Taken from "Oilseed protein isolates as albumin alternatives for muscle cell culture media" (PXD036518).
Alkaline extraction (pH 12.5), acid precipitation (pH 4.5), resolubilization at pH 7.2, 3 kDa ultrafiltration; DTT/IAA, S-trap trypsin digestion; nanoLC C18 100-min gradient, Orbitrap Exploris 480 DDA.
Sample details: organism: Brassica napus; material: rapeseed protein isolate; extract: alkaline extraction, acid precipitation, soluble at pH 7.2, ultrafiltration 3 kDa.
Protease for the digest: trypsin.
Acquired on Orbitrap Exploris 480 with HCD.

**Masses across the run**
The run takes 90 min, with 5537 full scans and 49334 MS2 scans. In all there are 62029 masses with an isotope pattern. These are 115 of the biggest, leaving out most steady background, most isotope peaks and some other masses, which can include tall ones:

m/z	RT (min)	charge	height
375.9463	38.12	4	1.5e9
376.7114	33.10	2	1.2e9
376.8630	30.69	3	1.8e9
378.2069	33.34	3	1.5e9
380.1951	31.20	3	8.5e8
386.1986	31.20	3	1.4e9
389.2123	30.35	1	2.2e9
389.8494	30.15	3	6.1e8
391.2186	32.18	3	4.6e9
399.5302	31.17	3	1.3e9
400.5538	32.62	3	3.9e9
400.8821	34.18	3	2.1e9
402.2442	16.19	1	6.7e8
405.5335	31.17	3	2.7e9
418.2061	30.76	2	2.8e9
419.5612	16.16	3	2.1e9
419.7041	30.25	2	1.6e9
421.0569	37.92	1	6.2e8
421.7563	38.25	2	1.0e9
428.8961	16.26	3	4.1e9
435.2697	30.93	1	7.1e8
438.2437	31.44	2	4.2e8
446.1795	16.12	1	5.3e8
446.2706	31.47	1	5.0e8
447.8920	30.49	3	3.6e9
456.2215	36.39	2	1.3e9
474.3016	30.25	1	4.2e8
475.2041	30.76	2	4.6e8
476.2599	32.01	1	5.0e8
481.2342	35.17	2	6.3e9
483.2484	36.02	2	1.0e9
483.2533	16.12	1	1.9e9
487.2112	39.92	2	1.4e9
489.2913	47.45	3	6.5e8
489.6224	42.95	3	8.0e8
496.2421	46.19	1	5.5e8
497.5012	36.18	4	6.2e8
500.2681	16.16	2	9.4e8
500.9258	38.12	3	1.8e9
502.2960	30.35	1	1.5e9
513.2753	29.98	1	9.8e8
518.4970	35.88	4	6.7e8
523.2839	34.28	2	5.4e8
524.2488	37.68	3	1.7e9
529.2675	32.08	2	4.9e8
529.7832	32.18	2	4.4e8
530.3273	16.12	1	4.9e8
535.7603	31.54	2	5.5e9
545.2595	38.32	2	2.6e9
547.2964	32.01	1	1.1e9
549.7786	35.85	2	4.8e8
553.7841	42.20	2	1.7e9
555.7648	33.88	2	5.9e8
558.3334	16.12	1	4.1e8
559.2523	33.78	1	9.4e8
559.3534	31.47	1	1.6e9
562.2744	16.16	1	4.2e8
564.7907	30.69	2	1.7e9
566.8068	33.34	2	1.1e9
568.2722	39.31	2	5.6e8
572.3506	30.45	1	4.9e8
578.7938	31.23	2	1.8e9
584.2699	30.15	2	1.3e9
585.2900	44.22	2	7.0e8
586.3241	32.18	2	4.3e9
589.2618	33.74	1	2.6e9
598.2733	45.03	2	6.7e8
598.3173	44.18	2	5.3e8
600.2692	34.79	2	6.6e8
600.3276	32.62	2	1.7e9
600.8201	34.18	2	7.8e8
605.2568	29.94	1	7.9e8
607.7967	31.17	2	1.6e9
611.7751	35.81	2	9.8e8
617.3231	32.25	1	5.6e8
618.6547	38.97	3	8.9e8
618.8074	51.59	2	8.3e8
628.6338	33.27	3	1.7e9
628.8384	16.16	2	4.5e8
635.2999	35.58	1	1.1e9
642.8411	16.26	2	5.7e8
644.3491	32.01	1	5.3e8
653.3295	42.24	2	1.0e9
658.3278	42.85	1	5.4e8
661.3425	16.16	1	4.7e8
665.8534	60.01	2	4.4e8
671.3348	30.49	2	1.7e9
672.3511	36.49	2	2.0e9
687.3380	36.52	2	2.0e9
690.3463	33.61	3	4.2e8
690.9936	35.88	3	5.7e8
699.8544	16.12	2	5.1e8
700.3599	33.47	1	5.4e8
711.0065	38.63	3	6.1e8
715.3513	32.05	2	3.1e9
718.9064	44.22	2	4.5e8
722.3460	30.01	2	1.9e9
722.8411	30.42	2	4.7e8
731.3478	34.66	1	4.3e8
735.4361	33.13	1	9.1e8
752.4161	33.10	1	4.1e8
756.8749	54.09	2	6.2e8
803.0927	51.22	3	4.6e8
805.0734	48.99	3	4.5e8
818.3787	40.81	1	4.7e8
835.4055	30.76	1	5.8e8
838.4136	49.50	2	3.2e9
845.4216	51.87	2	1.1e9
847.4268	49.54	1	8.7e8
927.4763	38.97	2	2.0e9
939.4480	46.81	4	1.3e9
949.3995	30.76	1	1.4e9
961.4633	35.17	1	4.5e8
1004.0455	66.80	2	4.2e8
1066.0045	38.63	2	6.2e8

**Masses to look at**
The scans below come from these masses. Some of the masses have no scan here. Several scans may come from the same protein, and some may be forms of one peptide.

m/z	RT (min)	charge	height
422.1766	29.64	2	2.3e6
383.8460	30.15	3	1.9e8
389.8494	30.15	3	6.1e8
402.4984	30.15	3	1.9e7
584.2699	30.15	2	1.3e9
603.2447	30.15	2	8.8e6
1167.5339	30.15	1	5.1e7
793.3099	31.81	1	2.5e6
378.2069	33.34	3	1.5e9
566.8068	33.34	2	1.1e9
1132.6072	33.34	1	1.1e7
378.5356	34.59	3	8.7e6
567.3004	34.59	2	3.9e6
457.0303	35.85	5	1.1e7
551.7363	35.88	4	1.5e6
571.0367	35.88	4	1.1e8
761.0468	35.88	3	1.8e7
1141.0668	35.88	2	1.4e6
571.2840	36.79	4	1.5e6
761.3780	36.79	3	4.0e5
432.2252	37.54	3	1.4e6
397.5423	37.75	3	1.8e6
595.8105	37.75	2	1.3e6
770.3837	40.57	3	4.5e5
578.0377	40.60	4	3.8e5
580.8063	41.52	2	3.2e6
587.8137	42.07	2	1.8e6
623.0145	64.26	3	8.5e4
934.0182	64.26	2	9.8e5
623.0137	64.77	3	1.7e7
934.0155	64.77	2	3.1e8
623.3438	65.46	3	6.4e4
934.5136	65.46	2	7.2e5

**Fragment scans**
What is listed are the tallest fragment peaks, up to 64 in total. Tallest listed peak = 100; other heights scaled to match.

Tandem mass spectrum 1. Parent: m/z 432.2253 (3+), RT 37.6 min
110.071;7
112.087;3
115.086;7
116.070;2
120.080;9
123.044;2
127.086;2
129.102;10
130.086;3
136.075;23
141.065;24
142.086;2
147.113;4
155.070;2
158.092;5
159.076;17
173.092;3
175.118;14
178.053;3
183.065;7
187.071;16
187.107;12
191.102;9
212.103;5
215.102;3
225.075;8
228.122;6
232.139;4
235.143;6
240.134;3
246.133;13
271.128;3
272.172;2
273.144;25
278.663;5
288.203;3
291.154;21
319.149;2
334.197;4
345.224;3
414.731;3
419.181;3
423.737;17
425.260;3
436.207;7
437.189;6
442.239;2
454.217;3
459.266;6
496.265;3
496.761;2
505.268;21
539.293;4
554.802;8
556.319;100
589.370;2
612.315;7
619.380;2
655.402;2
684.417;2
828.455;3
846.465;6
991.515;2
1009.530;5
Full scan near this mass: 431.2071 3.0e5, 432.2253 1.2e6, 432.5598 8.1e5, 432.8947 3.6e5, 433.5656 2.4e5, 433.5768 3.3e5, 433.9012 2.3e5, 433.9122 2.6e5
Proposed sequence: ADVYK[+162.0528]PNLGR
ID confidence: 0.90
Peak labels: y5 556.319; imm. Y 136.075; y7++ 505.268; a2 159.076; y6++ 423.737; b2 187.071; y1 175.118; int(DV-CO) 187.107; y8++ 554.802; y9++ 612.315; y6 846.465; y4 459.266; y7 1009.530; y1-NH3 158.092; int(PN) 212.103; y5++ 278.663; y2 232.139; y5-NH3 539.293; imm. R-NH3 112.087; int(YK[+162.0528]) 454.217; y3 345.224; int(DV) 215.102; y4-NH3 442.239

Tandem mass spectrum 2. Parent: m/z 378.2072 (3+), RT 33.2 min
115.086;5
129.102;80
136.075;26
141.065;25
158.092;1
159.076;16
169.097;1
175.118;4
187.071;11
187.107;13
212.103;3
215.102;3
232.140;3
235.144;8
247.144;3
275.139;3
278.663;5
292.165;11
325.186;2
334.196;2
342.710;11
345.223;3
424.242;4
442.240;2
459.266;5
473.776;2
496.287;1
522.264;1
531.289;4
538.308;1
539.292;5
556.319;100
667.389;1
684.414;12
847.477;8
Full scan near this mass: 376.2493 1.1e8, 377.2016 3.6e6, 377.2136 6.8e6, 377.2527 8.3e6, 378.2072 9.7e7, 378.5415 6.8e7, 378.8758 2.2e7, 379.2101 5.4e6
Compared with scan 1, the neutral mass is about 162.05 Da lighter. Shared peaks include that scan's b2, y1, y2, y3, y4, y5 and y5++. Shifted by that mass, divided by the ion's charge: scan 1's y6 to 684.414, y6++ to 342.710, y7 to 847.477, y7++ to 424.242, y8++ to 473.776.
Proposed sequence: ADVYKPNLGR
ID confidence: 0.99
Peak labels: y5 556.319; imm. Y 136.075; a2 159.076; int(DV-CO) 187.107; y6 684.414; int(YK) 292.165; b2 187.071; y6++ 342.710; y7 847.477; y5++ 278.663; y4 459.266; y5-NH3 539.292; y7++ 424.242; y9++ 531.289; y1 175.118; y2 232.140; y3 345.223; int(DV) 215.102; int(PN) 212.103; y6-NH3++ 334.196; y4-NH3 442.240; int(PNL) 325.186; y8++ 473.776; y6-NH3 667.389; y1-NH3 158.092

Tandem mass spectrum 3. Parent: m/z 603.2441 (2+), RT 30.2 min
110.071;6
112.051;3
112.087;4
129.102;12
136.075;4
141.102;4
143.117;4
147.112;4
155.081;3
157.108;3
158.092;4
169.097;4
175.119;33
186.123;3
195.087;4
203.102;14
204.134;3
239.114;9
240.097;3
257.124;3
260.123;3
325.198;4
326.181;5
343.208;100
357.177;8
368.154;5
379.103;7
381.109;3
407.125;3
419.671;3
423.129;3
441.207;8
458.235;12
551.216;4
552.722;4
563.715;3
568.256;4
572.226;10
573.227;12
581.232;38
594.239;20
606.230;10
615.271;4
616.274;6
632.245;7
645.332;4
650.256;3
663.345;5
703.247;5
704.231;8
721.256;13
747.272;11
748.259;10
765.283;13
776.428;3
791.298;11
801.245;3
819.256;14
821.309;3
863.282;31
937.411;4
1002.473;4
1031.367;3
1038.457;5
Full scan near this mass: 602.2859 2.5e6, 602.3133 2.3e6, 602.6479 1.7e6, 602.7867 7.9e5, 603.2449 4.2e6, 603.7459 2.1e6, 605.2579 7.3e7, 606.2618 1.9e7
Proposed sequence: THENIDDPAR with a calcium ion in place of two protons (+37.947 Da) (unlocalised)
ID confidence: 0.90
Peak labels: y3 343.208; y1 175.119; b7 863.282; precursor-H2O++ 594.239; y4 458.235; b6 748.259; b2 239.114; int(ENI) 357.177; y4-NH3 441.207; imm. H 110.071; b3 368.154; y3-NH3 326.181; y3-H2O 325.198; int(PA-CO) 141.102; int(PA) 169.097; imm. R-NH3 112.087; y9++ 552.722; y1-NH3 158.092; y7++ 419.671; y1-H2O 157.108; int(NID[+37.9469]) 381.109; b9 1031.367; y7-NH3 821.309

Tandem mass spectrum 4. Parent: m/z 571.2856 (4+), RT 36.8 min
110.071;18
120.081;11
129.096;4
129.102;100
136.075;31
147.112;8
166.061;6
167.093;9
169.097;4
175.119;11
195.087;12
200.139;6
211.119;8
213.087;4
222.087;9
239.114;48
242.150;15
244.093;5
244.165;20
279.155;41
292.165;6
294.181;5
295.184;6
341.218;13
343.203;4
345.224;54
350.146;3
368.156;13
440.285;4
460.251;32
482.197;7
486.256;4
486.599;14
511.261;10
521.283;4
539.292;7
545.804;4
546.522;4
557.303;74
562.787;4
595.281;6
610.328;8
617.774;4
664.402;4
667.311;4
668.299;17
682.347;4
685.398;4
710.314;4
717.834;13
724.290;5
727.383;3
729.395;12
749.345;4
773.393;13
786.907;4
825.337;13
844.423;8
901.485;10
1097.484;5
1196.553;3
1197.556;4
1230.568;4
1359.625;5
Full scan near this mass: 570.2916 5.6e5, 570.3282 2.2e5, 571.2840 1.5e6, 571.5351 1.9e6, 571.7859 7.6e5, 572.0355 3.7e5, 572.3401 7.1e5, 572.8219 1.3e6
Against scan 3, the neutral mass is about 1076.64 Da heavier. Recurring here: that scan's b2, b3 and y1.
Proposed sequence: THENIDDPARADVYKPN[+0.9840]LGR
ID confidence: 0.99
Peak labels: y5 557.303; y3 345.224; b2 239.114; y5++ 279.155; y4 460.251; imm. Y 136.075; imm. H 110.071; b12++ 668.299; y13+++ 486.599; b7 825.337; b13++ 717.834; b3 368.156; y13++ 729.395; y1 175.119; int(PARAD) 511.261; int(PARADV) 610.328; a2 211.119; y15++ 844.423; b4 482.197; int(YK) 292.165; b5 595.281; int(EN) 244.093; y14++ 786.907; y6++ 343.203; b6 710.314; y6 685.398; int(DP) 213.087; int(PA) 169.097; b3-H2O 350.146

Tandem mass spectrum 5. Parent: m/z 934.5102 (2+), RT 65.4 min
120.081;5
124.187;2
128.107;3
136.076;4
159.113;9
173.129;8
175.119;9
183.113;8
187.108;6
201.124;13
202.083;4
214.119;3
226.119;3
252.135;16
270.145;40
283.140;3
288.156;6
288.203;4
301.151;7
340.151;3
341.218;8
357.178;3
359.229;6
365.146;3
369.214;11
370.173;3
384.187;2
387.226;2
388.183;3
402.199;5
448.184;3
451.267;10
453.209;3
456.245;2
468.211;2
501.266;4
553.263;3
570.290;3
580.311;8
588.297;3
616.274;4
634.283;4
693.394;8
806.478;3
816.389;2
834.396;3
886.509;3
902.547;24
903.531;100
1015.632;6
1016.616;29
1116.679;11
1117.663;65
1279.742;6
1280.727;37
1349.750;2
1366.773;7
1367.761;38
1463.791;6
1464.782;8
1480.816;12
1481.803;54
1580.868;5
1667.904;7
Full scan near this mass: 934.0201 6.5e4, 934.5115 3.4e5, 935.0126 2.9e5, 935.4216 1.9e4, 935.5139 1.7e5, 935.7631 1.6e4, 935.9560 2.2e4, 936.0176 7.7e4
Proposed sequence: VTSVNSYTLPILQ[+0.9840]YIR
ID confidence: 0.99
Peak labels: y7 903.531; y9 1117.663; y12 1481.803; b3-H2O 270.145; y11 1367.761; y10 1280.727; y8 1016.616; b2 201.124; b4-H2O 369.214; y3 451.267; int(SV-CO) 159.113; y1 175.119; b2-H2O 183.113; y5 693.394; y12-NH3 1464.782; a2 173.129; y4 580.311; y14 1667.904; int(SVN) 301.151; int(SV) 187.108; b3 288.156; a4 359.229; y12-H2O 1463.791; y13 1580.868; int(TSVN) 402.199; int(NS) 202.083; imm. Y 136.076; b5 501.266; y2 288.203; int(NSY) 365.146; int(VN) 214.119; b8-H2O 834.396; y7-NH3 886.509; y6 806.478; int(SVNS) 388.183; int(SVN-H2O) 283.140; b6-H2O 570.290; b6 588.297; b4 387.226; y11-H2O 1349.750

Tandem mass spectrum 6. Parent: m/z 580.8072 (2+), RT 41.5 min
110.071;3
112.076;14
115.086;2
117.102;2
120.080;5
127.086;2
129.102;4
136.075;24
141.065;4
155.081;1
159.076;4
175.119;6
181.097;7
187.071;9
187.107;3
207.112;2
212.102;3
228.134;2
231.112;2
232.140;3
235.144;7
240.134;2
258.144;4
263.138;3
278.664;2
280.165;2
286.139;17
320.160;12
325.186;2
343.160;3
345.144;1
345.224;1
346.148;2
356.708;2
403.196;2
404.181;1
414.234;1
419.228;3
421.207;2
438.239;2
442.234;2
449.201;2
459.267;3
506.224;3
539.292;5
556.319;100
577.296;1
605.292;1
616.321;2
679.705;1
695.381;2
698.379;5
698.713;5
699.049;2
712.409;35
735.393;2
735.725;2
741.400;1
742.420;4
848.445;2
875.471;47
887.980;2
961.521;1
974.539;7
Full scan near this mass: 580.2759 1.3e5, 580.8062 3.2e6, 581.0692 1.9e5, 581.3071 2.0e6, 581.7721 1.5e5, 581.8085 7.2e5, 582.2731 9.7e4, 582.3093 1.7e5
Against scan 2, the neutral mass is about 28.00 Da heavier. Recurring here: that scan's b2, y1, y2, y3, y4, y5 and y5++. Moved by the same mass, divided by the ion's charge: that scan's y6 to 712.409, y6++ to 356.708, y7 to 875.471, y7++ to 438.239.
Proposed sequence: ADVYK[+27.9949]PNLGR
ID confidence: 0.90
Peak labels: y5 556.319; y7 875.471; y6 712.409; imm. Y 136.075; b3 286.139; int(YK[+27.9949]) 320.160; b2 187.071; y8 974.539; int(VY-CO) 235.144; y1 175.119; y5-NH3 539.292; a2 159.076; a3 258.144; y2 232.140; int(VYK[+27.9949]) 419.228; int(VY) 263.138; b6-NH3++ 343.160; y4 459.267; int(PN) 212.102; y7++ 438.239; int(NL) 228.134; y6++ 356.708; a4 421.207; b4 449.201; y5++ 278.664; int(PNL) 325.186; y6-NH3 695.381; a5 577.296; b5 605.292; y3 345.224

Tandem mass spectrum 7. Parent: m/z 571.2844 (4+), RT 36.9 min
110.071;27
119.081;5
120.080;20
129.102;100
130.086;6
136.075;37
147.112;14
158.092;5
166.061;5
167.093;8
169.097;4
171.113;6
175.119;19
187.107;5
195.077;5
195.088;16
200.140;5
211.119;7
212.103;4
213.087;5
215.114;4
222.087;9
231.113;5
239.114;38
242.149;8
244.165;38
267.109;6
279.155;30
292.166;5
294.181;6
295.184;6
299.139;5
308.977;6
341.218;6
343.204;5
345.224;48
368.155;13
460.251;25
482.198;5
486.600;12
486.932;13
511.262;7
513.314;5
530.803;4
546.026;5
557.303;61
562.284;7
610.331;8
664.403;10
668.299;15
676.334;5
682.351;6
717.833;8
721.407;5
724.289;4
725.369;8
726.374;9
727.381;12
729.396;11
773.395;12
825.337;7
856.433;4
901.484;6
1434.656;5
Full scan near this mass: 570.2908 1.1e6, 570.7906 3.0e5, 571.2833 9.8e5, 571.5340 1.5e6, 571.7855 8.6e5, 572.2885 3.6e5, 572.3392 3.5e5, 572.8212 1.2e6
Same precursor as scan 4 and at about the same time. Shared peaks include scan 4's y1, y3, y4, y5, y5++, y6++, y13++ and y13+++.
Proposed sequence: THENIDDPARADVYKPN[+0.9840]LGR
ID confidence: 0.99
Peak labels: y5 557.303; y3 345.224; b2 239.114; imm. Y 136.075; y5++ 279.155; imm. H 110.071; y4 460.251; y1 175.119; b12++ 668.299; y13+++ iso1 486.932; b3 368.155; y13+++ 486.600; y13++ 729.396; int(PARADV) 610.331; b13++ 717.833; int(PARAD) 511.262; b7 825.337; a2 211.119; int(LG) 171.113; int(HE) 267.109; int(DP) 213.087; b4 482.198; y6++ 343.204; int(YK) 292.166; b13 1434.656; y1-NH3 158.092; y2-NH3 215.114; int(PA) 169.097

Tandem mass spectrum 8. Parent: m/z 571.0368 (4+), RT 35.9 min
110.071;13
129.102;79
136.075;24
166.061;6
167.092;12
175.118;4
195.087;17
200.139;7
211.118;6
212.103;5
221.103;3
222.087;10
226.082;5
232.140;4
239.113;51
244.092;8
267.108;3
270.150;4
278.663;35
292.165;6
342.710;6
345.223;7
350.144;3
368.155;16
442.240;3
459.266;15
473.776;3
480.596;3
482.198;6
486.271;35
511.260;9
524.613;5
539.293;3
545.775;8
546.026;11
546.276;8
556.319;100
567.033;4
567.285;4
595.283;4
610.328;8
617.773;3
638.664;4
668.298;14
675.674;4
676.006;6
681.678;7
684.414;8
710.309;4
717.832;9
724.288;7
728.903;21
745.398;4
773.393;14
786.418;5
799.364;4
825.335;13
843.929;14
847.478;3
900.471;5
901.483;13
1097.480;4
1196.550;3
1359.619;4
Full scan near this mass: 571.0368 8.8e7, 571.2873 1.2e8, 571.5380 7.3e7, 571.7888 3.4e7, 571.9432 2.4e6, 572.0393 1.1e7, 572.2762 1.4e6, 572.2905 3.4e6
Relative to scan 7, this peptide measures about 0.99 Da lighter. Shared peaks include scan 7's b2, b3, b4, b7, b12++, b13++, y1 and y3. Shifted by that mass, divided by the ion's charge: that scan's y4 to 459.266, y5 to 556.319, y5++ to 278.663, y6++ to 342.710, y13++ to 728.903.
Proposed sequence: THENIDDPARADVYKPNLGR
ID confidence: 0.99
Peak labels: y5 556.319; b2 239.113; y13+++ 486.271; y5++ 278.663; imm. Y 136.075; y13++ 728.903; b3 368.155; y4 459.266; b12++ 668.298; y15++ 843.929; b7 825.335; imm. H 110.071; y19++++ iso1 546.026; int(PARAD) 511.260; b13++ 717.832; int(PARADV) 610.328; y6 684.414; y19++++ iso2 546.276; y19++++ 545.775; int(EN) 244.092; y3 345.223; y18+++ 681.678; b4 482.198; a2 211.118; int(YK) 292.165; y6++ 342.710; y16++ 900.471; y14++ 786.418; int(EN-H2O) 226.082; y14+++ 524.613; int(PN) 212.103; b5 595.283; b6 710.309; a5 567.285; y2 232.140; y5-NH3++ 270.150; y1 175.118; b14++ 799.364; y17+++ 638.664; y8++ 473.776; int(HE) 267.108; b2-H2O 221.103; y5-NH3 539.293; y7 847.478; y4-NH3 442.240; b3-H2O 350.144

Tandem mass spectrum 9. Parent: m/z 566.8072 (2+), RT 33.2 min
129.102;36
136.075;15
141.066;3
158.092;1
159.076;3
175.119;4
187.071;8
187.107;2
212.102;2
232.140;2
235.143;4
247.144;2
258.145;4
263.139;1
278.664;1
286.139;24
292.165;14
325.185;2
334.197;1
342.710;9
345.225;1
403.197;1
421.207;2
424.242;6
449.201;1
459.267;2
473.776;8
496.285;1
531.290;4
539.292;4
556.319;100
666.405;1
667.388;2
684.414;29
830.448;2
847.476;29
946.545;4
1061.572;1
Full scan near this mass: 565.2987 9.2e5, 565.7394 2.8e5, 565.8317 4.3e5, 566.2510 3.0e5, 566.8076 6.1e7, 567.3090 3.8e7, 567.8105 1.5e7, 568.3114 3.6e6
The same neutral mass as scan 2, at another charge and at about the same time. Recurring here: that scan's y5, y5++, y6, y6++, y7, y7++, y8++ and y9++.
Proposed sequence: ADVYKPNLGR
ID confidence: 0.99
Peak labels: y5 556.319; y6 684.414; y7 847.476; b3 286.139; imm. Y 136.075; int(YK) 292.165; y6++ 342.710; b2 187.071; y8++ 473.776; y7++ 424.242; y8 946.545; y9++ 531.290; y1 175.119; int(VY-CO) 235.143; a3 258.145; y5-NH3 539.292; a2 159.076; y4 459.267; a4 421.207; y2 232.140; y7-NH3 830.448; y6-NH3 667.388; int(PN) 212.102; int(PNL) 325.185; y5++ 278.664; y6-NH3++ 334.197; y3 345.225; int(VY) 263.139; b4 449.201; y1-NH3 158.092; y9 1061.572

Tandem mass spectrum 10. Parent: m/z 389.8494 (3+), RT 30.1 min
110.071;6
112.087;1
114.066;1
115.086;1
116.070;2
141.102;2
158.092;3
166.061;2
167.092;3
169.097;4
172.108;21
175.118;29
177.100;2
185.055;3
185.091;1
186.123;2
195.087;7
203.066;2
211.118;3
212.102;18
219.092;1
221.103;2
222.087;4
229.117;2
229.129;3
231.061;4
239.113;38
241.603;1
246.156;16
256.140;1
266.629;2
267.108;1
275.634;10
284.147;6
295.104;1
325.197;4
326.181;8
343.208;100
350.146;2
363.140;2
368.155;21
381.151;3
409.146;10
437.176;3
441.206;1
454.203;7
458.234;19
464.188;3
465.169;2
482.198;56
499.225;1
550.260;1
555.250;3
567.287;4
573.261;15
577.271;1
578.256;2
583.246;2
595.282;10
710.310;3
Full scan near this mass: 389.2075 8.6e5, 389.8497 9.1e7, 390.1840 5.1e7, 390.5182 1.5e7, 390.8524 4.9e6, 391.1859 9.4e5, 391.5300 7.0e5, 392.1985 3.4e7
Against scan 3, the neutral mass is about 37.95 Da lighter. Recurring here: that scan's b2, b3, y1, y3 and y4. Moved by the same mass: that scan's b6 to 710.310.
Proposed sequence: THENIDDPAR
ID confidence: 0.99
Peak labels: y3 343.208; b4 482.198; b2 239.113; y1 175.118; b3 368.155; y3++ 172.108; y4 458.234; y2 246.156; y5 573.261; b5 595.282; y3-NH3 326.181; a4 454.203; imm. H 110.071; a5 567.287; int(PA) 169.097; int(DD) 231.061; y3-H2O 325.197; b4-H2O 464.188; int(HEN) 381.151; y5-H2O 555.250; a2 211.118; y2-NH3 229.129; b6 710.310; y1-NH3 158.092; int(DD-CO) 203.066; int(PA-CO) 141.102; b3-H2O 350.146; b4-NH3 465.169; int(HEN-H2O) 363.140; b5-NH3 578.256; int(ID) 229.117; b2-H2O 221.103; y4-NH3 441.206; int(HE) 267.108; b5-H2O 577.271; imm. R-NH3 112.087; b4++ 241.603

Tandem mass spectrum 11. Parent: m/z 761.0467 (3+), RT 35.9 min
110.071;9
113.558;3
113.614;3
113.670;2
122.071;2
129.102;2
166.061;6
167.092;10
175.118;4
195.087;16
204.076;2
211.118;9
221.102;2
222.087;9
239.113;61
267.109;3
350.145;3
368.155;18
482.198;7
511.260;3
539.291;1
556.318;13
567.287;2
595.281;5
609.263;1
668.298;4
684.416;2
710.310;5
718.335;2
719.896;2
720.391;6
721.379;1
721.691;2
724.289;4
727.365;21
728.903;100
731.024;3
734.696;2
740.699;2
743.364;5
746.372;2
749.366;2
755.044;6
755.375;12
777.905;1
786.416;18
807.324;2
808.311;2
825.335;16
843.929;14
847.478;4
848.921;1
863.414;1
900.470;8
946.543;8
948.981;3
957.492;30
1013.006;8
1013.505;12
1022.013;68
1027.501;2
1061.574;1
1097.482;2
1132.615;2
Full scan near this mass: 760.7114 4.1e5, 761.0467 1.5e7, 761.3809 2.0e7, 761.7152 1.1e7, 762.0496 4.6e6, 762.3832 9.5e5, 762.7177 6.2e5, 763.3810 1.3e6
Same neutral mass as scan 8, in a different charge state and at about the same time. Shared peaks include scan 8's y1, y5, y6, y7, y13++, y14++, y15++ and y16++.
Proposed sequence: THENIDDPARADVYKPNLGR
ID confidence: 0.99
Peak labels: y13++ 728.903; y18++ 1022.013; b2 239.113; y17++ 957.492; y19+++ 727.365; b3 368.155; y14++ 786.416; b7 825.335; y15++ 843.929; y5 556.318; precursor-NH3+++ 755.375; y18-NH3++ 1013.505; imm. H 110.071; a2 211.118; y16++ 900.470; y8 946.543; y18-H2O++ 1013.006; b4 482.198; precursor-H2O+++ 755.044; y13-NH3++ 720.391; b6 710.310; b5 595.281; y1 175.118; b12++ 668.298; y7 847.478; int(HE) 267.109; int(PARAD) 511.260; y17-NH3++ 948.981; b3-H2O 350.145; y6 684.416; y10 1132.615; a5 567.287; b7-NH3 808.311; y13-H2O++ 719.896; b2-H2O 221.102; b7-H2O 807.324; y5-NH3 539.291; y9 1061.574; y14-NH3++ 777.905; b15++ 863.414

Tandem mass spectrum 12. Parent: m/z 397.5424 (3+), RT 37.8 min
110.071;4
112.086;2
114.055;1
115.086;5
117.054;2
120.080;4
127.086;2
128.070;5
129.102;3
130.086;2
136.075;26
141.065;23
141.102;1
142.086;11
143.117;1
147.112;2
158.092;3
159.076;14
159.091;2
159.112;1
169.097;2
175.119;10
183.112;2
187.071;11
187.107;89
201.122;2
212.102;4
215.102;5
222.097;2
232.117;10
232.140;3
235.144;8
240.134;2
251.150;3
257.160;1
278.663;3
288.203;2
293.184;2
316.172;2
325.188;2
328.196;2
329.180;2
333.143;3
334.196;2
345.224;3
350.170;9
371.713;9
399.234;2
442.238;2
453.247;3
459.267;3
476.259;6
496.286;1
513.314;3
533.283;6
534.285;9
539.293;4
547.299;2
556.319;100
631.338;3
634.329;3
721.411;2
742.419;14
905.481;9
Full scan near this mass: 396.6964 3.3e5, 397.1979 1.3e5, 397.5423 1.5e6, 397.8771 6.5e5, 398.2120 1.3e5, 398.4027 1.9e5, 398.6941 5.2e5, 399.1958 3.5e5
Relative to scan 9, the neutral mass is about 58.01 Da heavier. Shared peaks include scan 9's b2, y1, y2, y3, y4, y5 and y5++. Moved by the same mass, divided by the ion's charge: that scan's y6 to 742.419, y6++ to 371.713, y7 to 905.481, y7++ to 453.247.
Proposed sequence: ADVYK[+58.0055]PNLGR
ID confidence: 0.75
Peak labels: y5 556.319; int(DV-CO) 187.107; imm. Y 136.075; y6 742.419; a2 159.076; b2 187.071; y1 175.119; y6++ 371.713; y7 905.481; int(YK[+58.0055]) 350.170; int(DV) 215.102; y5-NH3 539.293; int(PN) 212.102; y7++ 453.247; y3 345.224; y4 459.267; y2 232.140; y5++ 278.663; y1-NH3 158.092; y4-NH3 442.238; imm. R-NH3 112.086; int(PNL) 325.188; y3-NH3 328.196

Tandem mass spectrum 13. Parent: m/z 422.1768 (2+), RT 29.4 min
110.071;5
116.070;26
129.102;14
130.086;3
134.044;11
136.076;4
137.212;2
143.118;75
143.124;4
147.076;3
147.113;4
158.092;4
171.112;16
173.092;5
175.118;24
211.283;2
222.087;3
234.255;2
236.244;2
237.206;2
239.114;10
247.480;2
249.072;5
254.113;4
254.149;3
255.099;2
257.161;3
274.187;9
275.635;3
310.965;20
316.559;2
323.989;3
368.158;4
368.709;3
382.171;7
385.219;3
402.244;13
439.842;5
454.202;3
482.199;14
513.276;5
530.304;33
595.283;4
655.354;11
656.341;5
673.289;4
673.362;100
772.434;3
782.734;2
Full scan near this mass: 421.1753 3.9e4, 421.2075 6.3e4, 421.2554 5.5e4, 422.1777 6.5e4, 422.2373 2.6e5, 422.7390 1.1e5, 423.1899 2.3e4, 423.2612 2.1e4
Compared with scan 10, the neutral mass is about 324.19 Da lighter. Shared peaks include that scan's b2, b3, b4 and b5. Moved by the same mass: that scan's y4 to 134.044 (y1 here), y5 to 249.072 (y2 here).
Proposed sequence: THENIDD
ID confidence: 0.70
Peak labels: b4 482.199; y1 134.044; b2 239.114; y2 249.072; imm. H 110.071; b3 368.158; b5 595.283; a4 454.202

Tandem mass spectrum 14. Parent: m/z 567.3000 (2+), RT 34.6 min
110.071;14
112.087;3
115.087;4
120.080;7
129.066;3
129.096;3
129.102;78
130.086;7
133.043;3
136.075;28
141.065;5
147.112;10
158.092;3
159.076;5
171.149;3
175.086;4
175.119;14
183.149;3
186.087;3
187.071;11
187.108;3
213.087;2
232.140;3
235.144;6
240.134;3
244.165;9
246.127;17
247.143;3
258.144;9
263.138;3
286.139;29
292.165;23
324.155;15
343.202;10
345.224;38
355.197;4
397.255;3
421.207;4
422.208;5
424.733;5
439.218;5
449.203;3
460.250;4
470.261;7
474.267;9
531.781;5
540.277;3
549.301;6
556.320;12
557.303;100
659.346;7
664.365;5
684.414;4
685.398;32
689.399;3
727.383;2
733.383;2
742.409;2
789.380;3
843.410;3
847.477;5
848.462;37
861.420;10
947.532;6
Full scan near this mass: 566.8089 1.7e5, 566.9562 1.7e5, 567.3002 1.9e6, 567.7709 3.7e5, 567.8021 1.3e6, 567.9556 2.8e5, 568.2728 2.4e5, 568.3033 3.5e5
Compared with scan 9, the neutral mass is about 0.99 Da heavier. Shared peaks include scan 9's b2, b3, b4, y1, y2 and y3. Moved by the same mass, divided by the ion's charge: scan 9's y4 to 460.250, y5 to 557.303, y6 to 685.398, y6++ to 343.202, y7 to 848.462.
Proposed sequence: ADVYKPN[+0.9840]LGR
ID confidence: 0.99
Peak labels: y5 557.303; y3 345.224; y7 848.462; y6 685.398; b3 286.139; imm. Y 136.075; int(YK) 292.165; y1 175.119; b2 187.071; y6++ 343.202; y8++ 474.267; a3 258.144; y8 947.532; int(VY-CO) 235.144; y9++ 531.781; y7++ 424.733; a2 159.076; y4 460.250; a4 421.207; b7 789.380; y2 232.140; y5-NH3 540.277; y1-NH3 158.092; b4 449.203; int(VY) 263.138; imm. R-NH3 112.087; int(PN[+0.9840]) 213.087

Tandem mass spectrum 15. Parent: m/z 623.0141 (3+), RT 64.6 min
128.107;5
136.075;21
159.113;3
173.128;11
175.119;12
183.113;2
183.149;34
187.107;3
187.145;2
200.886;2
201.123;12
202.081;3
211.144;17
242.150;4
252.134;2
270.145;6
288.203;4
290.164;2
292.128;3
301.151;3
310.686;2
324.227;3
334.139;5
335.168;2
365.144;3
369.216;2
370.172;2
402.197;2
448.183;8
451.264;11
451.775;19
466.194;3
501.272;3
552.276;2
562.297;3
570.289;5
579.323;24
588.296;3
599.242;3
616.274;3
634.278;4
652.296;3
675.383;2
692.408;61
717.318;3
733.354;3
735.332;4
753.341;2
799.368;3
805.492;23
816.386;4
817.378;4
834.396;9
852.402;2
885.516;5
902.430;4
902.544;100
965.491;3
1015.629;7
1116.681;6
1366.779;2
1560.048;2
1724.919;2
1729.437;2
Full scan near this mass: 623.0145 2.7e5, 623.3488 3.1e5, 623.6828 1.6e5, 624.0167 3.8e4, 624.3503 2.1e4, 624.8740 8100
Against scan 5, the neutral mass is about 0.99 Da lighter. The peaks in common include that scan's b2, b6, y1, y2 and y3. Moved by the same mass: that scan's y4 to 579.323, y5 to 692.408, y6 to 805.492, y7 to 902.544, y8 to 1015.629.
Proposed sequence: VTSVNSYTLPILQYIR
ID confidence: 0.99
Peak labels: y7 902.544; y5 692.408; int(LP-CO) 183.149; y4 579.323; y6 805.492; imm. Y 136.075; y7++ 451.775; int(LP) 211.144; y1 175.119; b2 201.123; y3 451.264; a2 173.128; b8-H2O 834.396; y8 1015.629; b3-H2O 270.145; y9 1116.681; y7-NH3 885.516; b6-H2O 570.289; int(LQ) 242.150; y2 288.203; b6 588.296; int(SV-CO) 159.113; int(SVN) 301.151; int(NS) 202.081; int(NSY) 365.144; y4-NH3 562.297; int(LPI) 324.227; int(NSYT) 466.194; int(QY) 292.128; b7-H2O 733.354; b9 965.491; int(SV) 187.107; y11 1366.779; y5-NH3 675.383; b2-H2O 183.113; b8 852.402; int(TSVN) 402.197; b4-H2O 369.216; y4++ 290.164

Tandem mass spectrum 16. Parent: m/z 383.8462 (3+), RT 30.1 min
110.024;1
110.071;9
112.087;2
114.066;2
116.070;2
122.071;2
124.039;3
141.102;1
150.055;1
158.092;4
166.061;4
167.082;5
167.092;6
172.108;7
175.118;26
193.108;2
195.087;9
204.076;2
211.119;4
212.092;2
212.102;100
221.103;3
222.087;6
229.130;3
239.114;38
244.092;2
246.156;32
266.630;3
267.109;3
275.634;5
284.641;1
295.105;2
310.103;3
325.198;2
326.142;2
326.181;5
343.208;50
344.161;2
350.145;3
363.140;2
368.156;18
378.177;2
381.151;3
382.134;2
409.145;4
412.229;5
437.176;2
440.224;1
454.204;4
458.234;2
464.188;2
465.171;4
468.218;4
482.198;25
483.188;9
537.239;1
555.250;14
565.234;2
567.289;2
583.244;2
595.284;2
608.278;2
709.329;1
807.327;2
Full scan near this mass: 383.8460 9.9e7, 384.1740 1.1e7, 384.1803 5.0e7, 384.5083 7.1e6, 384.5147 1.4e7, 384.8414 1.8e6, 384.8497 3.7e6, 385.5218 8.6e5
Against scan 10, this peptide measures about 18.01 Da lighter. Recurring here: that scan's b3, b4, b5, y1, y2, y3, y3++ and y4. Shifted by that mass: scan 10's y5 to 555.250.
Proposed sequence: THENID[-18.0106]DPAR
ID confidence: 0.80
Lower-ranked matches: THENIDD[-18.0106]PAR 0.10
Same sequence; the site is what is uncertain.
Peak labels under the best match: y3 343.208; b2 239.114; y2 246.156; y1 175.118; b4 482.198; b3 368.156; y5 555.250; imm. H 110.071; y3++ 172.108; y3-NH3 326.181; a4 454.204; y1-NH3 158.092; b4-NH3 465.171; a2 211.119; int(HEN) 381.151; int(D[-18.0106]DP) 310.103; y2-NH3 229.130; b2-H2O 221.103; int(HE) 267.109; b3-H2O 350.145; y3-H2O 325.198; b5 595.284; int(HEN-H2O) 363.140; imm. R-NH3 112.087; b4-H2O 464.188; int(EN) 244.092; a5 567.289; y4 458.234; b7 807.327; y5-H2O 537.239; y4-H2O 440.224

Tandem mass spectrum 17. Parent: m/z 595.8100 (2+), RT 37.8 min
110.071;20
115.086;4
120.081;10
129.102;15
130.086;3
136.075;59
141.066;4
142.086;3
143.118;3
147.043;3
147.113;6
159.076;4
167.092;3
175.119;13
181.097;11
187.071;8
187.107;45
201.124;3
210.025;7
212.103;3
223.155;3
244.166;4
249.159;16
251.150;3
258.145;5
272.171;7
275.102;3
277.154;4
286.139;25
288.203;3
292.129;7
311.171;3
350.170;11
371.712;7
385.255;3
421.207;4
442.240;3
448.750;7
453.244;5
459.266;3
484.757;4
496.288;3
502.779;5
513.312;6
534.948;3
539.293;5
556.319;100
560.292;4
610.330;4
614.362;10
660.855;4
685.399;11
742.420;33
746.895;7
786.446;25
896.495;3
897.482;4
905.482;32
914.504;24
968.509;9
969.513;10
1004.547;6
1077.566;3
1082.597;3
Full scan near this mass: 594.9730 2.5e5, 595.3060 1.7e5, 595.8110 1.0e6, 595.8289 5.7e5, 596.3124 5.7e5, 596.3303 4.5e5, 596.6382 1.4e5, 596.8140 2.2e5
Against scan 9, the neutral mass is about 58.01 Da heavier. Shared peaks include scan 9's b2, b3, y1, y4 and y5. Moved by the same mass, divided by the ion's charge: scan 9's y6 to 742.420, y6++ to 371.712, y7 to 905.482, y7++ to 453.244, y8 to 1004.547.
Proposed sequence: ADVYK[+58.0055]PNLGR
ID confidence: 0.75
Peak labels: y5 556.319; imm. Y 136.075; y6 742.420; y7 905.482; b3 286.139; y1 175.119; int(YK[+58.0055]) 350.170; b2 187.071; y6++ 371.712; y8 1004.547; a3 258.145; y8++ 502.779; y7++ 453.244; y5-NH3 539.293; y9++ 560.292; a2 159.076; int(PN) 212.103; y4 459.266; y4-NH3 442.240

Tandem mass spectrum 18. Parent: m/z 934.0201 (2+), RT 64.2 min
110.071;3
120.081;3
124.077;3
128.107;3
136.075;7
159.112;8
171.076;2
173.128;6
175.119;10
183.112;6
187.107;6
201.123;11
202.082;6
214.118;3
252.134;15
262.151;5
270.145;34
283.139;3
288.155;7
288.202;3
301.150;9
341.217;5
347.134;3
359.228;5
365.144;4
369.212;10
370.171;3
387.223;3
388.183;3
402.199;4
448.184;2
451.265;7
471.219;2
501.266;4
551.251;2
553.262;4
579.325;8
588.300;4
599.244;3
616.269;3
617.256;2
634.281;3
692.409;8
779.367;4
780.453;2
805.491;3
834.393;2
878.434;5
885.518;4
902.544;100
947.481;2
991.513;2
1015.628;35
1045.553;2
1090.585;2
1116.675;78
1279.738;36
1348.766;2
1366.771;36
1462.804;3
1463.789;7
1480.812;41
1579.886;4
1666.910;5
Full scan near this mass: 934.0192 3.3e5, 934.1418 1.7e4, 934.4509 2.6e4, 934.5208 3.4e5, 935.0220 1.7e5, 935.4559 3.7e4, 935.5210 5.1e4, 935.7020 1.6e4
The same neutral mass as scan 15, at another charge and at about the same time. Shared peaks include that scan's y3, y4, y5, y6, y7, y8, y9 and y11.
Proposed sequence: VTSVNSYTLPILQYIR
ID confidence: 0.99
Peak labels: y7 902.544; y9 1116.675; y12 1480.812; y10 1279.738; y11 1366.771; y8 1015.628; b3-H2O 270.145; b2 201.123; b4-H2O 369.212; y1 175.119; int(SVN) 301.150; int(SV-CO) 159.112; y4 579.325; y5 692.409; imm. Y 136.075; y3 451.265; y12-NH3 1463.789; b3 288.155; int(NS) 202.082; b2-H2O 183.112; a2 173.128; int(SV) 187.107; a4 359.228; y14 1666.910; b6 588.300; b5 501.266; int(NSY) 365.144; y13 1579.886; y7-NH3 885.518; int(TSVN) 402.199; int(SVN-H2O) 283.139; int(VN) 214.118; int(SVNS) 388.183; y12-H2O 1462.804; int(NSY-H2O) 347.134; y2 288.202; b4 387.223; y6 805.491; b8-H2O 834.393; b9-H2O 947.481; y11-H2O 1348.766

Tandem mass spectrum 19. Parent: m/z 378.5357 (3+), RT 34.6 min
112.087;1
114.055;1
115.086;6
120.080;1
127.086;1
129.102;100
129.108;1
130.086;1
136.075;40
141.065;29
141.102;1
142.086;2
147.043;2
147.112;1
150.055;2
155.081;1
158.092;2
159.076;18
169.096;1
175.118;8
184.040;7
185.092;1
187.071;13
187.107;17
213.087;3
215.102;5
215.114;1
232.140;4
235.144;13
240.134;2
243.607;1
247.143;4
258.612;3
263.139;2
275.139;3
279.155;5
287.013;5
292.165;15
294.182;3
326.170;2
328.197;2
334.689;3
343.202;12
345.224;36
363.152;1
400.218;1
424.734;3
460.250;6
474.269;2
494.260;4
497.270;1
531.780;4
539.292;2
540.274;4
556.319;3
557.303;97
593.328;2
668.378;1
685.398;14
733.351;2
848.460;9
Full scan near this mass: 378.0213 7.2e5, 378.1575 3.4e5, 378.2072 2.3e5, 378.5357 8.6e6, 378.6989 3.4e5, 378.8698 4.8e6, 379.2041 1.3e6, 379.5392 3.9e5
The same neutral mass as scan 14, in a different charge state and at about the same time. Recurring here: that scan's y4, y5, y6, y6++, y7, y7++, y8++ and y9++.
Proposed sequence: ADVYKPN[+0.9840]LGR
ID confidence: 0.99
Peak labels: y5 557.303; imm. Y 136.075; y3 345.224; a2 159.076; int(DV-CO) 187.107; int(YK) 292.165; y6 685.398; int(VY-CO) 235.144; b2 187.071; y6++ 343.202; y7 848.460; y1 175.118; y4 460.250; int(DV) 215.102; y5++ 279.155; y9++ 531.780; y2 232.140; y5-NH3 540.274; y7++ 424.734; int(PN[+0.9840]) 213.087; y6-NH3++ 334.689; y8++ 474.269; int(VY) 263.139; y1-NH3 158.092; y3-NH3 328.197; int(PN[+0.9840]L) 326.170; y2-NH3 215.114; imm. R-NH3 112.087; int(PN[+0.9840]-CO) 185.092

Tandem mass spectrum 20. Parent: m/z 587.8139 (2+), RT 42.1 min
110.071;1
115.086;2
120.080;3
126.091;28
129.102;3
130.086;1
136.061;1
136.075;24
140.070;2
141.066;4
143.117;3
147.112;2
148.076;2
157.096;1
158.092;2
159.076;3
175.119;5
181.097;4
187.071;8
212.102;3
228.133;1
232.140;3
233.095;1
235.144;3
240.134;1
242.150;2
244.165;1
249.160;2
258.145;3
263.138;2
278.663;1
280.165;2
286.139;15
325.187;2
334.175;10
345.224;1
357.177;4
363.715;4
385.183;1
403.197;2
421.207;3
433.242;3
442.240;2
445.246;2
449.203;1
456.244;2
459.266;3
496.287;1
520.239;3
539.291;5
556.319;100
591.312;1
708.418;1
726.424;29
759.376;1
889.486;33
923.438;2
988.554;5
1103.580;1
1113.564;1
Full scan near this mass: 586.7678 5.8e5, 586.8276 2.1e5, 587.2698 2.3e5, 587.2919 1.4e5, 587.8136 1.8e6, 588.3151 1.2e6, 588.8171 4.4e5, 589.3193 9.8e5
Compared with scan 9, this peptide measures about 42.01 Da heavier. Shared peaks include that scan's b3, b4, y1, y2, y3, y4, y5 and y5++. Moved by the same mass, divided by the ion's charge: that scan's y6 to 726.424, y6++ to 363.715, y7 to 889.486, y7++ to 445.246, y8 to 988.554.
Proposed sequence: ADVYK[+42.0106]PNLGR
ID confidence: 0.90
Peak labels: y5 556.319; y7 889.486; y6 726.424; imm. K(ac)-NH3 126.091; imm. Y 136.075; b3 286.139; int(YK[+42.0106]) 334.175; b2 187.071; y8 988.554; y5-NH3 539.291; y1 175.119; y6++ 363.715; int(VY-CO) 235.144; int(VYK[+42.0106]) 433.242; y2 232.140; a3 258.145; imm. K(ac) 143.117; int(PN) 212.102; a2 159.076; a4 421.207; y4 459.266; y7++ 445.246; y1-NH3 158.092; int(VY) 263.138; int(PNL) 325.187; y4-NH3 442.240; y5++ 278.663; b4 449.203; int(NL) 228.133; y9 1103.580; y3 345.224

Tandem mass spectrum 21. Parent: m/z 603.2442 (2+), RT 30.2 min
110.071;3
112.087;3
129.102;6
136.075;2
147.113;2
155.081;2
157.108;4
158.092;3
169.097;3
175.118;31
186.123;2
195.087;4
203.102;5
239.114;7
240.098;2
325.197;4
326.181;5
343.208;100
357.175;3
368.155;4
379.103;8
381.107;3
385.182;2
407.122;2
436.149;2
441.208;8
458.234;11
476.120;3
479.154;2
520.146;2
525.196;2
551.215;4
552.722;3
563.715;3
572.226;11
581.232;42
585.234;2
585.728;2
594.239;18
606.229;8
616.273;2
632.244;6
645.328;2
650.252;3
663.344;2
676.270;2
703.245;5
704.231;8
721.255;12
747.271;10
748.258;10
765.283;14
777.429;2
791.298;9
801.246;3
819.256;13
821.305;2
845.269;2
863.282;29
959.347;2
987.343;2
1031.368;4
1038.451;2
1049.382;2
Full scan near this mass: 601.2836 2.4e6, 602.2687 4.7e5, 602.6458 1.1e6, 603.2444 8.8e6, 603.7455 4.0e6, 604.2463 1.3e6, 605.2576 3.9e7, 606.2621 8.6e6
Same precursor as scan 3 and at about the same time. Shared peaks include that scan's b3, b6, b7, b9, y1, y3, y4 and y9++.
Proposed sequence: THENIDDPAR + a calcium ion in place of two protons (+37.947 Da) (site open)
ID confidence: 0.90
Peak labels: y3 343.208; y1 175.118; b7 863.282; precursor-H2O++ 594.239; y4 458.234; b6 748.258; y4-NH3 441.208; b2 239.114; y3-NH3 326.181; y1-H2O 157.108; y3-H2O 325.197; b9 1031.368; b3 368.155; int(PA) 169.097; int(ENI) 357.175; imm. R-NH3 112.087; y9++ 552.722; imm. H 110.071; int(NID[+37.9469]) 381.107; y1-NH3 158.092; b7-H2O 845.269; y7-NH3 821.305

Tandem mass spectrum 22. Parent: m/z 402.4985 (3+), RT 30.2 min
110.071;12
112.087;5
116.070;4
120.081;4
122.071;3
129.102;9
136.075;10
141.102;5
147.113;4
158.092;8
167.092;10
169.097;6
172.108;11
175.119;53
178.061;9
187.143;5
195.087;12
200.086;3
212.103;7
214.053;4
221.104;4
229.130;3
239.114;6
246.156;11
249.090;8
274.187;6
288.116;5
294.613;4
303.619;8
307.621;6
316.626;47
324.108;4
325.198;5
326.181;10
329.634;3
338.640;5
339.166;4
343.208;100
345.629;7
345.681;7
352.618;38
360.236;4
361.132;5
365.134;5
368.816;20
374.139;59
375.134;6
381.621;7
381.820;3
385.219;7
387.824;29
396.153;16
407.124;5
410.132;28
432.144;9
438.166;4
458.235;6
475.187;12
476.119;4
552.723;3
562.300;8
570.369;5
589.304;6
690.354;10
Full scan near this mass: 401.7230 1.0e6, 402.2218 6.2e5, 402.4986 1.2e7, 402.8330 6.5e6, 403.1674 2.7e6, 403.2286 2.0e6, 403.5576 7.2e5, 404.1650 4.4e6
Same neutral mass as scan 3, at another charge and at about the same time. The peaks in common include that scan's b2, y1, y3, y4 and y9++.
Proposed sequence: THENIDDPAR + a calcium ion in place of two protons (+37.947 Da) (site open)
ID confidence: 0.90
Peak labels: y3 343.208; y1 175.119; y9+++ 368.816; y8-H2O++ 475.187; imm. H 110.071; y3++ 172.108; y2 246.156; y3-NH3 326.181; b7++ 432.144; y1-NH3 158.092; y4 458.235; b2 239.114; y3-H2O 325.198; imm. R-NH3 112.087; b2-H2O 221.104; y2-NH3 229.130; y9++ 552.723

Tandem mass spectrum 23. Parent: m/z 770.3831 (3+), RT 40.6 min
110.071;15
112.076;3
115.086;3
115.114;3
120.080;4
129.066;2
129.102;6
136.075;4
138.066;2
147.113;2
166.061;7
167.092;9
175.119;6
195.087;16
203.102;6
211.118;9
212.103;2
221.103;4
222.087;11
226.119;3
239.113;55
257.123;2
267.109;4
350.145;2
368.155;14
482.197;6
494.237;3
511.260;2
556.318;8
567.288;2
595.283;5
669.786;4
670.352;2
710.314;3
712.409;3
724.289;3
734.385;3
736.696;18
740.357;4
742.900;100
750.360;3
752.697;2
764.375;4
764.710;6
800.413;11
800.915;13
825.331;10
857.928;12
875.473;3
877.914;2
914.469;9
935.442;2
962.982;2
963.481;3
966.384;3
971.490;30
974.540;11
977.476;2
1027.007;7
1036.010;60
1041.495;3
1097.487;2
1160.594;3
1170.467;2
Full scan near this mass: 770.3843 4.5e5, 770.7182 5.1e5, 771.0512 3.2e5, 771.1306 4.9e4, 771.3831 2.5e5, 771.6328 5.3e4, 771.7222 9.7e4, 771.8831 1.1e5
Against scan 11, this peptide measures about 28.01 Da heavier. Recurring here: that scan's b2, b3, b4, b5, b6, b7, y1 and y5. Moved by the same mass, divided by the ion's charge: scan 11's y6 to 712.409, y7 to 875.473, y8 to 974.540, y13++ to 742.900, y14++ to 800.413.
Proposed sequence: THENIDDPARADVYK[+27.9949]PNLGR
ID confidence: 0.85
Peak labels: y13++ 742.900; y18++ 1036.010; b2 239.113; y17++ 971.490; y19+++ 736.696; imm. H 110.071; b3 368.155; y14++ iso1 800.915; y15++ 857.928; y14++ 800.413; y8 974.540; b7 825.331; a2 211.118; y16++ 914.469; y5 556.318; y18-H2O++ 1027.007; precursor-NH3+++ 764.710; b4 482.197; y1 175.119; b5 595.283; b2-H2O 221.103; int(HE) 267.109; precursor-H2O+++ 764.375; imm. Y 136.075; y10 1160.594; y17-NH3++ iso1 963.481; b6 710.314; y6 712.409; y7 875.473; int(HENI) 494.237; y13-NH3++ 734.385; int(PARAD) 511.260; int(PN) 212.103; a5 567.288; y17-NH3++ 962.982; b3-H2O 350.145

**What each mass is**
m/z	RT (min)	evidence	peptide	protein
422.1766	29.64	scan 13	THENIDD (uncertain)	CRU1, if the peptide is right
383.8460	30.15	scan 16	THENID[-18.0106]DPAR (site uncertain)	CRU1
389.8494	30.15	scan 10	THENIDDPAR	CRU1
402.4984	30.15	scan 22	THENIDDPAR and a calcium ion in place of two protons (+37.947 Da), position not fixed by the fragments	CRU1
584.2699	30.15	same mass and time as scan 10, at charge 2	THENIDDPAR	CRU1
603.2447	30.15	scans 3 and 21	THENIDDPAR and a calcium ion in place of two protons (+37.947 Da), position not fixed by the fragments	CRU1
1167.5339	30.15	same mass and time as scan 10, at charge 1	THENIDDPAR	CRU1
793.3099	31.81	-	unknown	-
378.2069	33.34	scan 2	ADVYKPNLGR	CRU1
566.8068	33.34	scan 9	ADVYKPNLGR	CRU1
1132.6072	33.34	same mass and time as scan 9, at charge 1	ADVYKPNLGR	CRU1
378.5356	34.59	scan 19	ADVYKPN[+0.9840]LGR	CRU1
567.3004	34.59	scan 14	ADVYKPN[+0.9840]LGR	CRU1
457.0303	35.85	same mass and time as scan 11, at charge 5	THENIDDPARADVYKPNLGR	CRU1
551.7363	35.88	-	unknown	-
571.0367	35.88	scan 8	THENIDDPARADVYKPNLGR	CRU1
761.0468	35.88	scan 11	THENIDDPARADVYKPNLGR	CRU1
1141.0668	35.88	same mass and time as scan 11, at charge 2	THENIDDPARADVYKPNLGR	CRU1
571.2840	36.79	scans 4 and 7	THENIDDPARADVYKPN[+0.9840]LGR	CRU1
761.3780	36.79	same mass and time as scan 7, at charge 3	THENIDDPARADVYKPN[+0.9840]LGR	CRU1
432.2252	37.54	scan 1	ADVYK[+162.0528]PNLGR	CRU1
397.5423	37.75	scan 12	ADVYK[+58.0055]PNLGR (uncertain)	CRU1, if the peptide is right
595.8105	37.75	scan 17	ADVYK[+58.0055]PNLGR (uncertain)	CRU1, if the peptide is right
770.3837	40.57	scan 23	THENIDDPARADVYK[+27.9949]PNLGR	CRU1
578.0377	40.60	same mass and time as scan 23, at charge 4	THENIDDPARADVYK[+27.9949]PNLGR	CRU1
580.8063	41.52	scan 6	ADVYK[+27.9949]PNLGR	CRU1
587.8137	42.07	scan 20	ADVYK[+42.0106]PNLGR	CRU1
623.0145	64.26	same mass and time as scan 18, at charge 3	VTSVNSYTLPILQYIR	CRU1
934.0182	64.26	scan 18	VTSVNSYTLPILQYIR	CRU1
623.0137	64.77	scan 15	VTSVNSYTLPILQYIR	CRU1
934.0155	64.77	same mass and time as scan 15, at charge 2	VTSVNSYTLPILQYIR	CRU1
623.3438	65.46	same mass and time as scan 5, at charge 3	VTSVNSYTLPILQ[+0.9840]YIR	CRU1
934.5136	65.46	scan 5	VTSVNSYTLPILQ[+0.9840]YIR	CRU1

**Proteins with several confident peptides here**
- Scans 1, 2, 3, 4, 5, 6, 7, 8, 9, 10, 11, 14, 15, 16, 18, 19, 20, 21, 22 and 23: 4 peptides of Cruciferin CRU1 (CRU1, P33525). These scans cover residues 330-365 of its 509 residues. Scans 12, 13 and 17 may belong here too.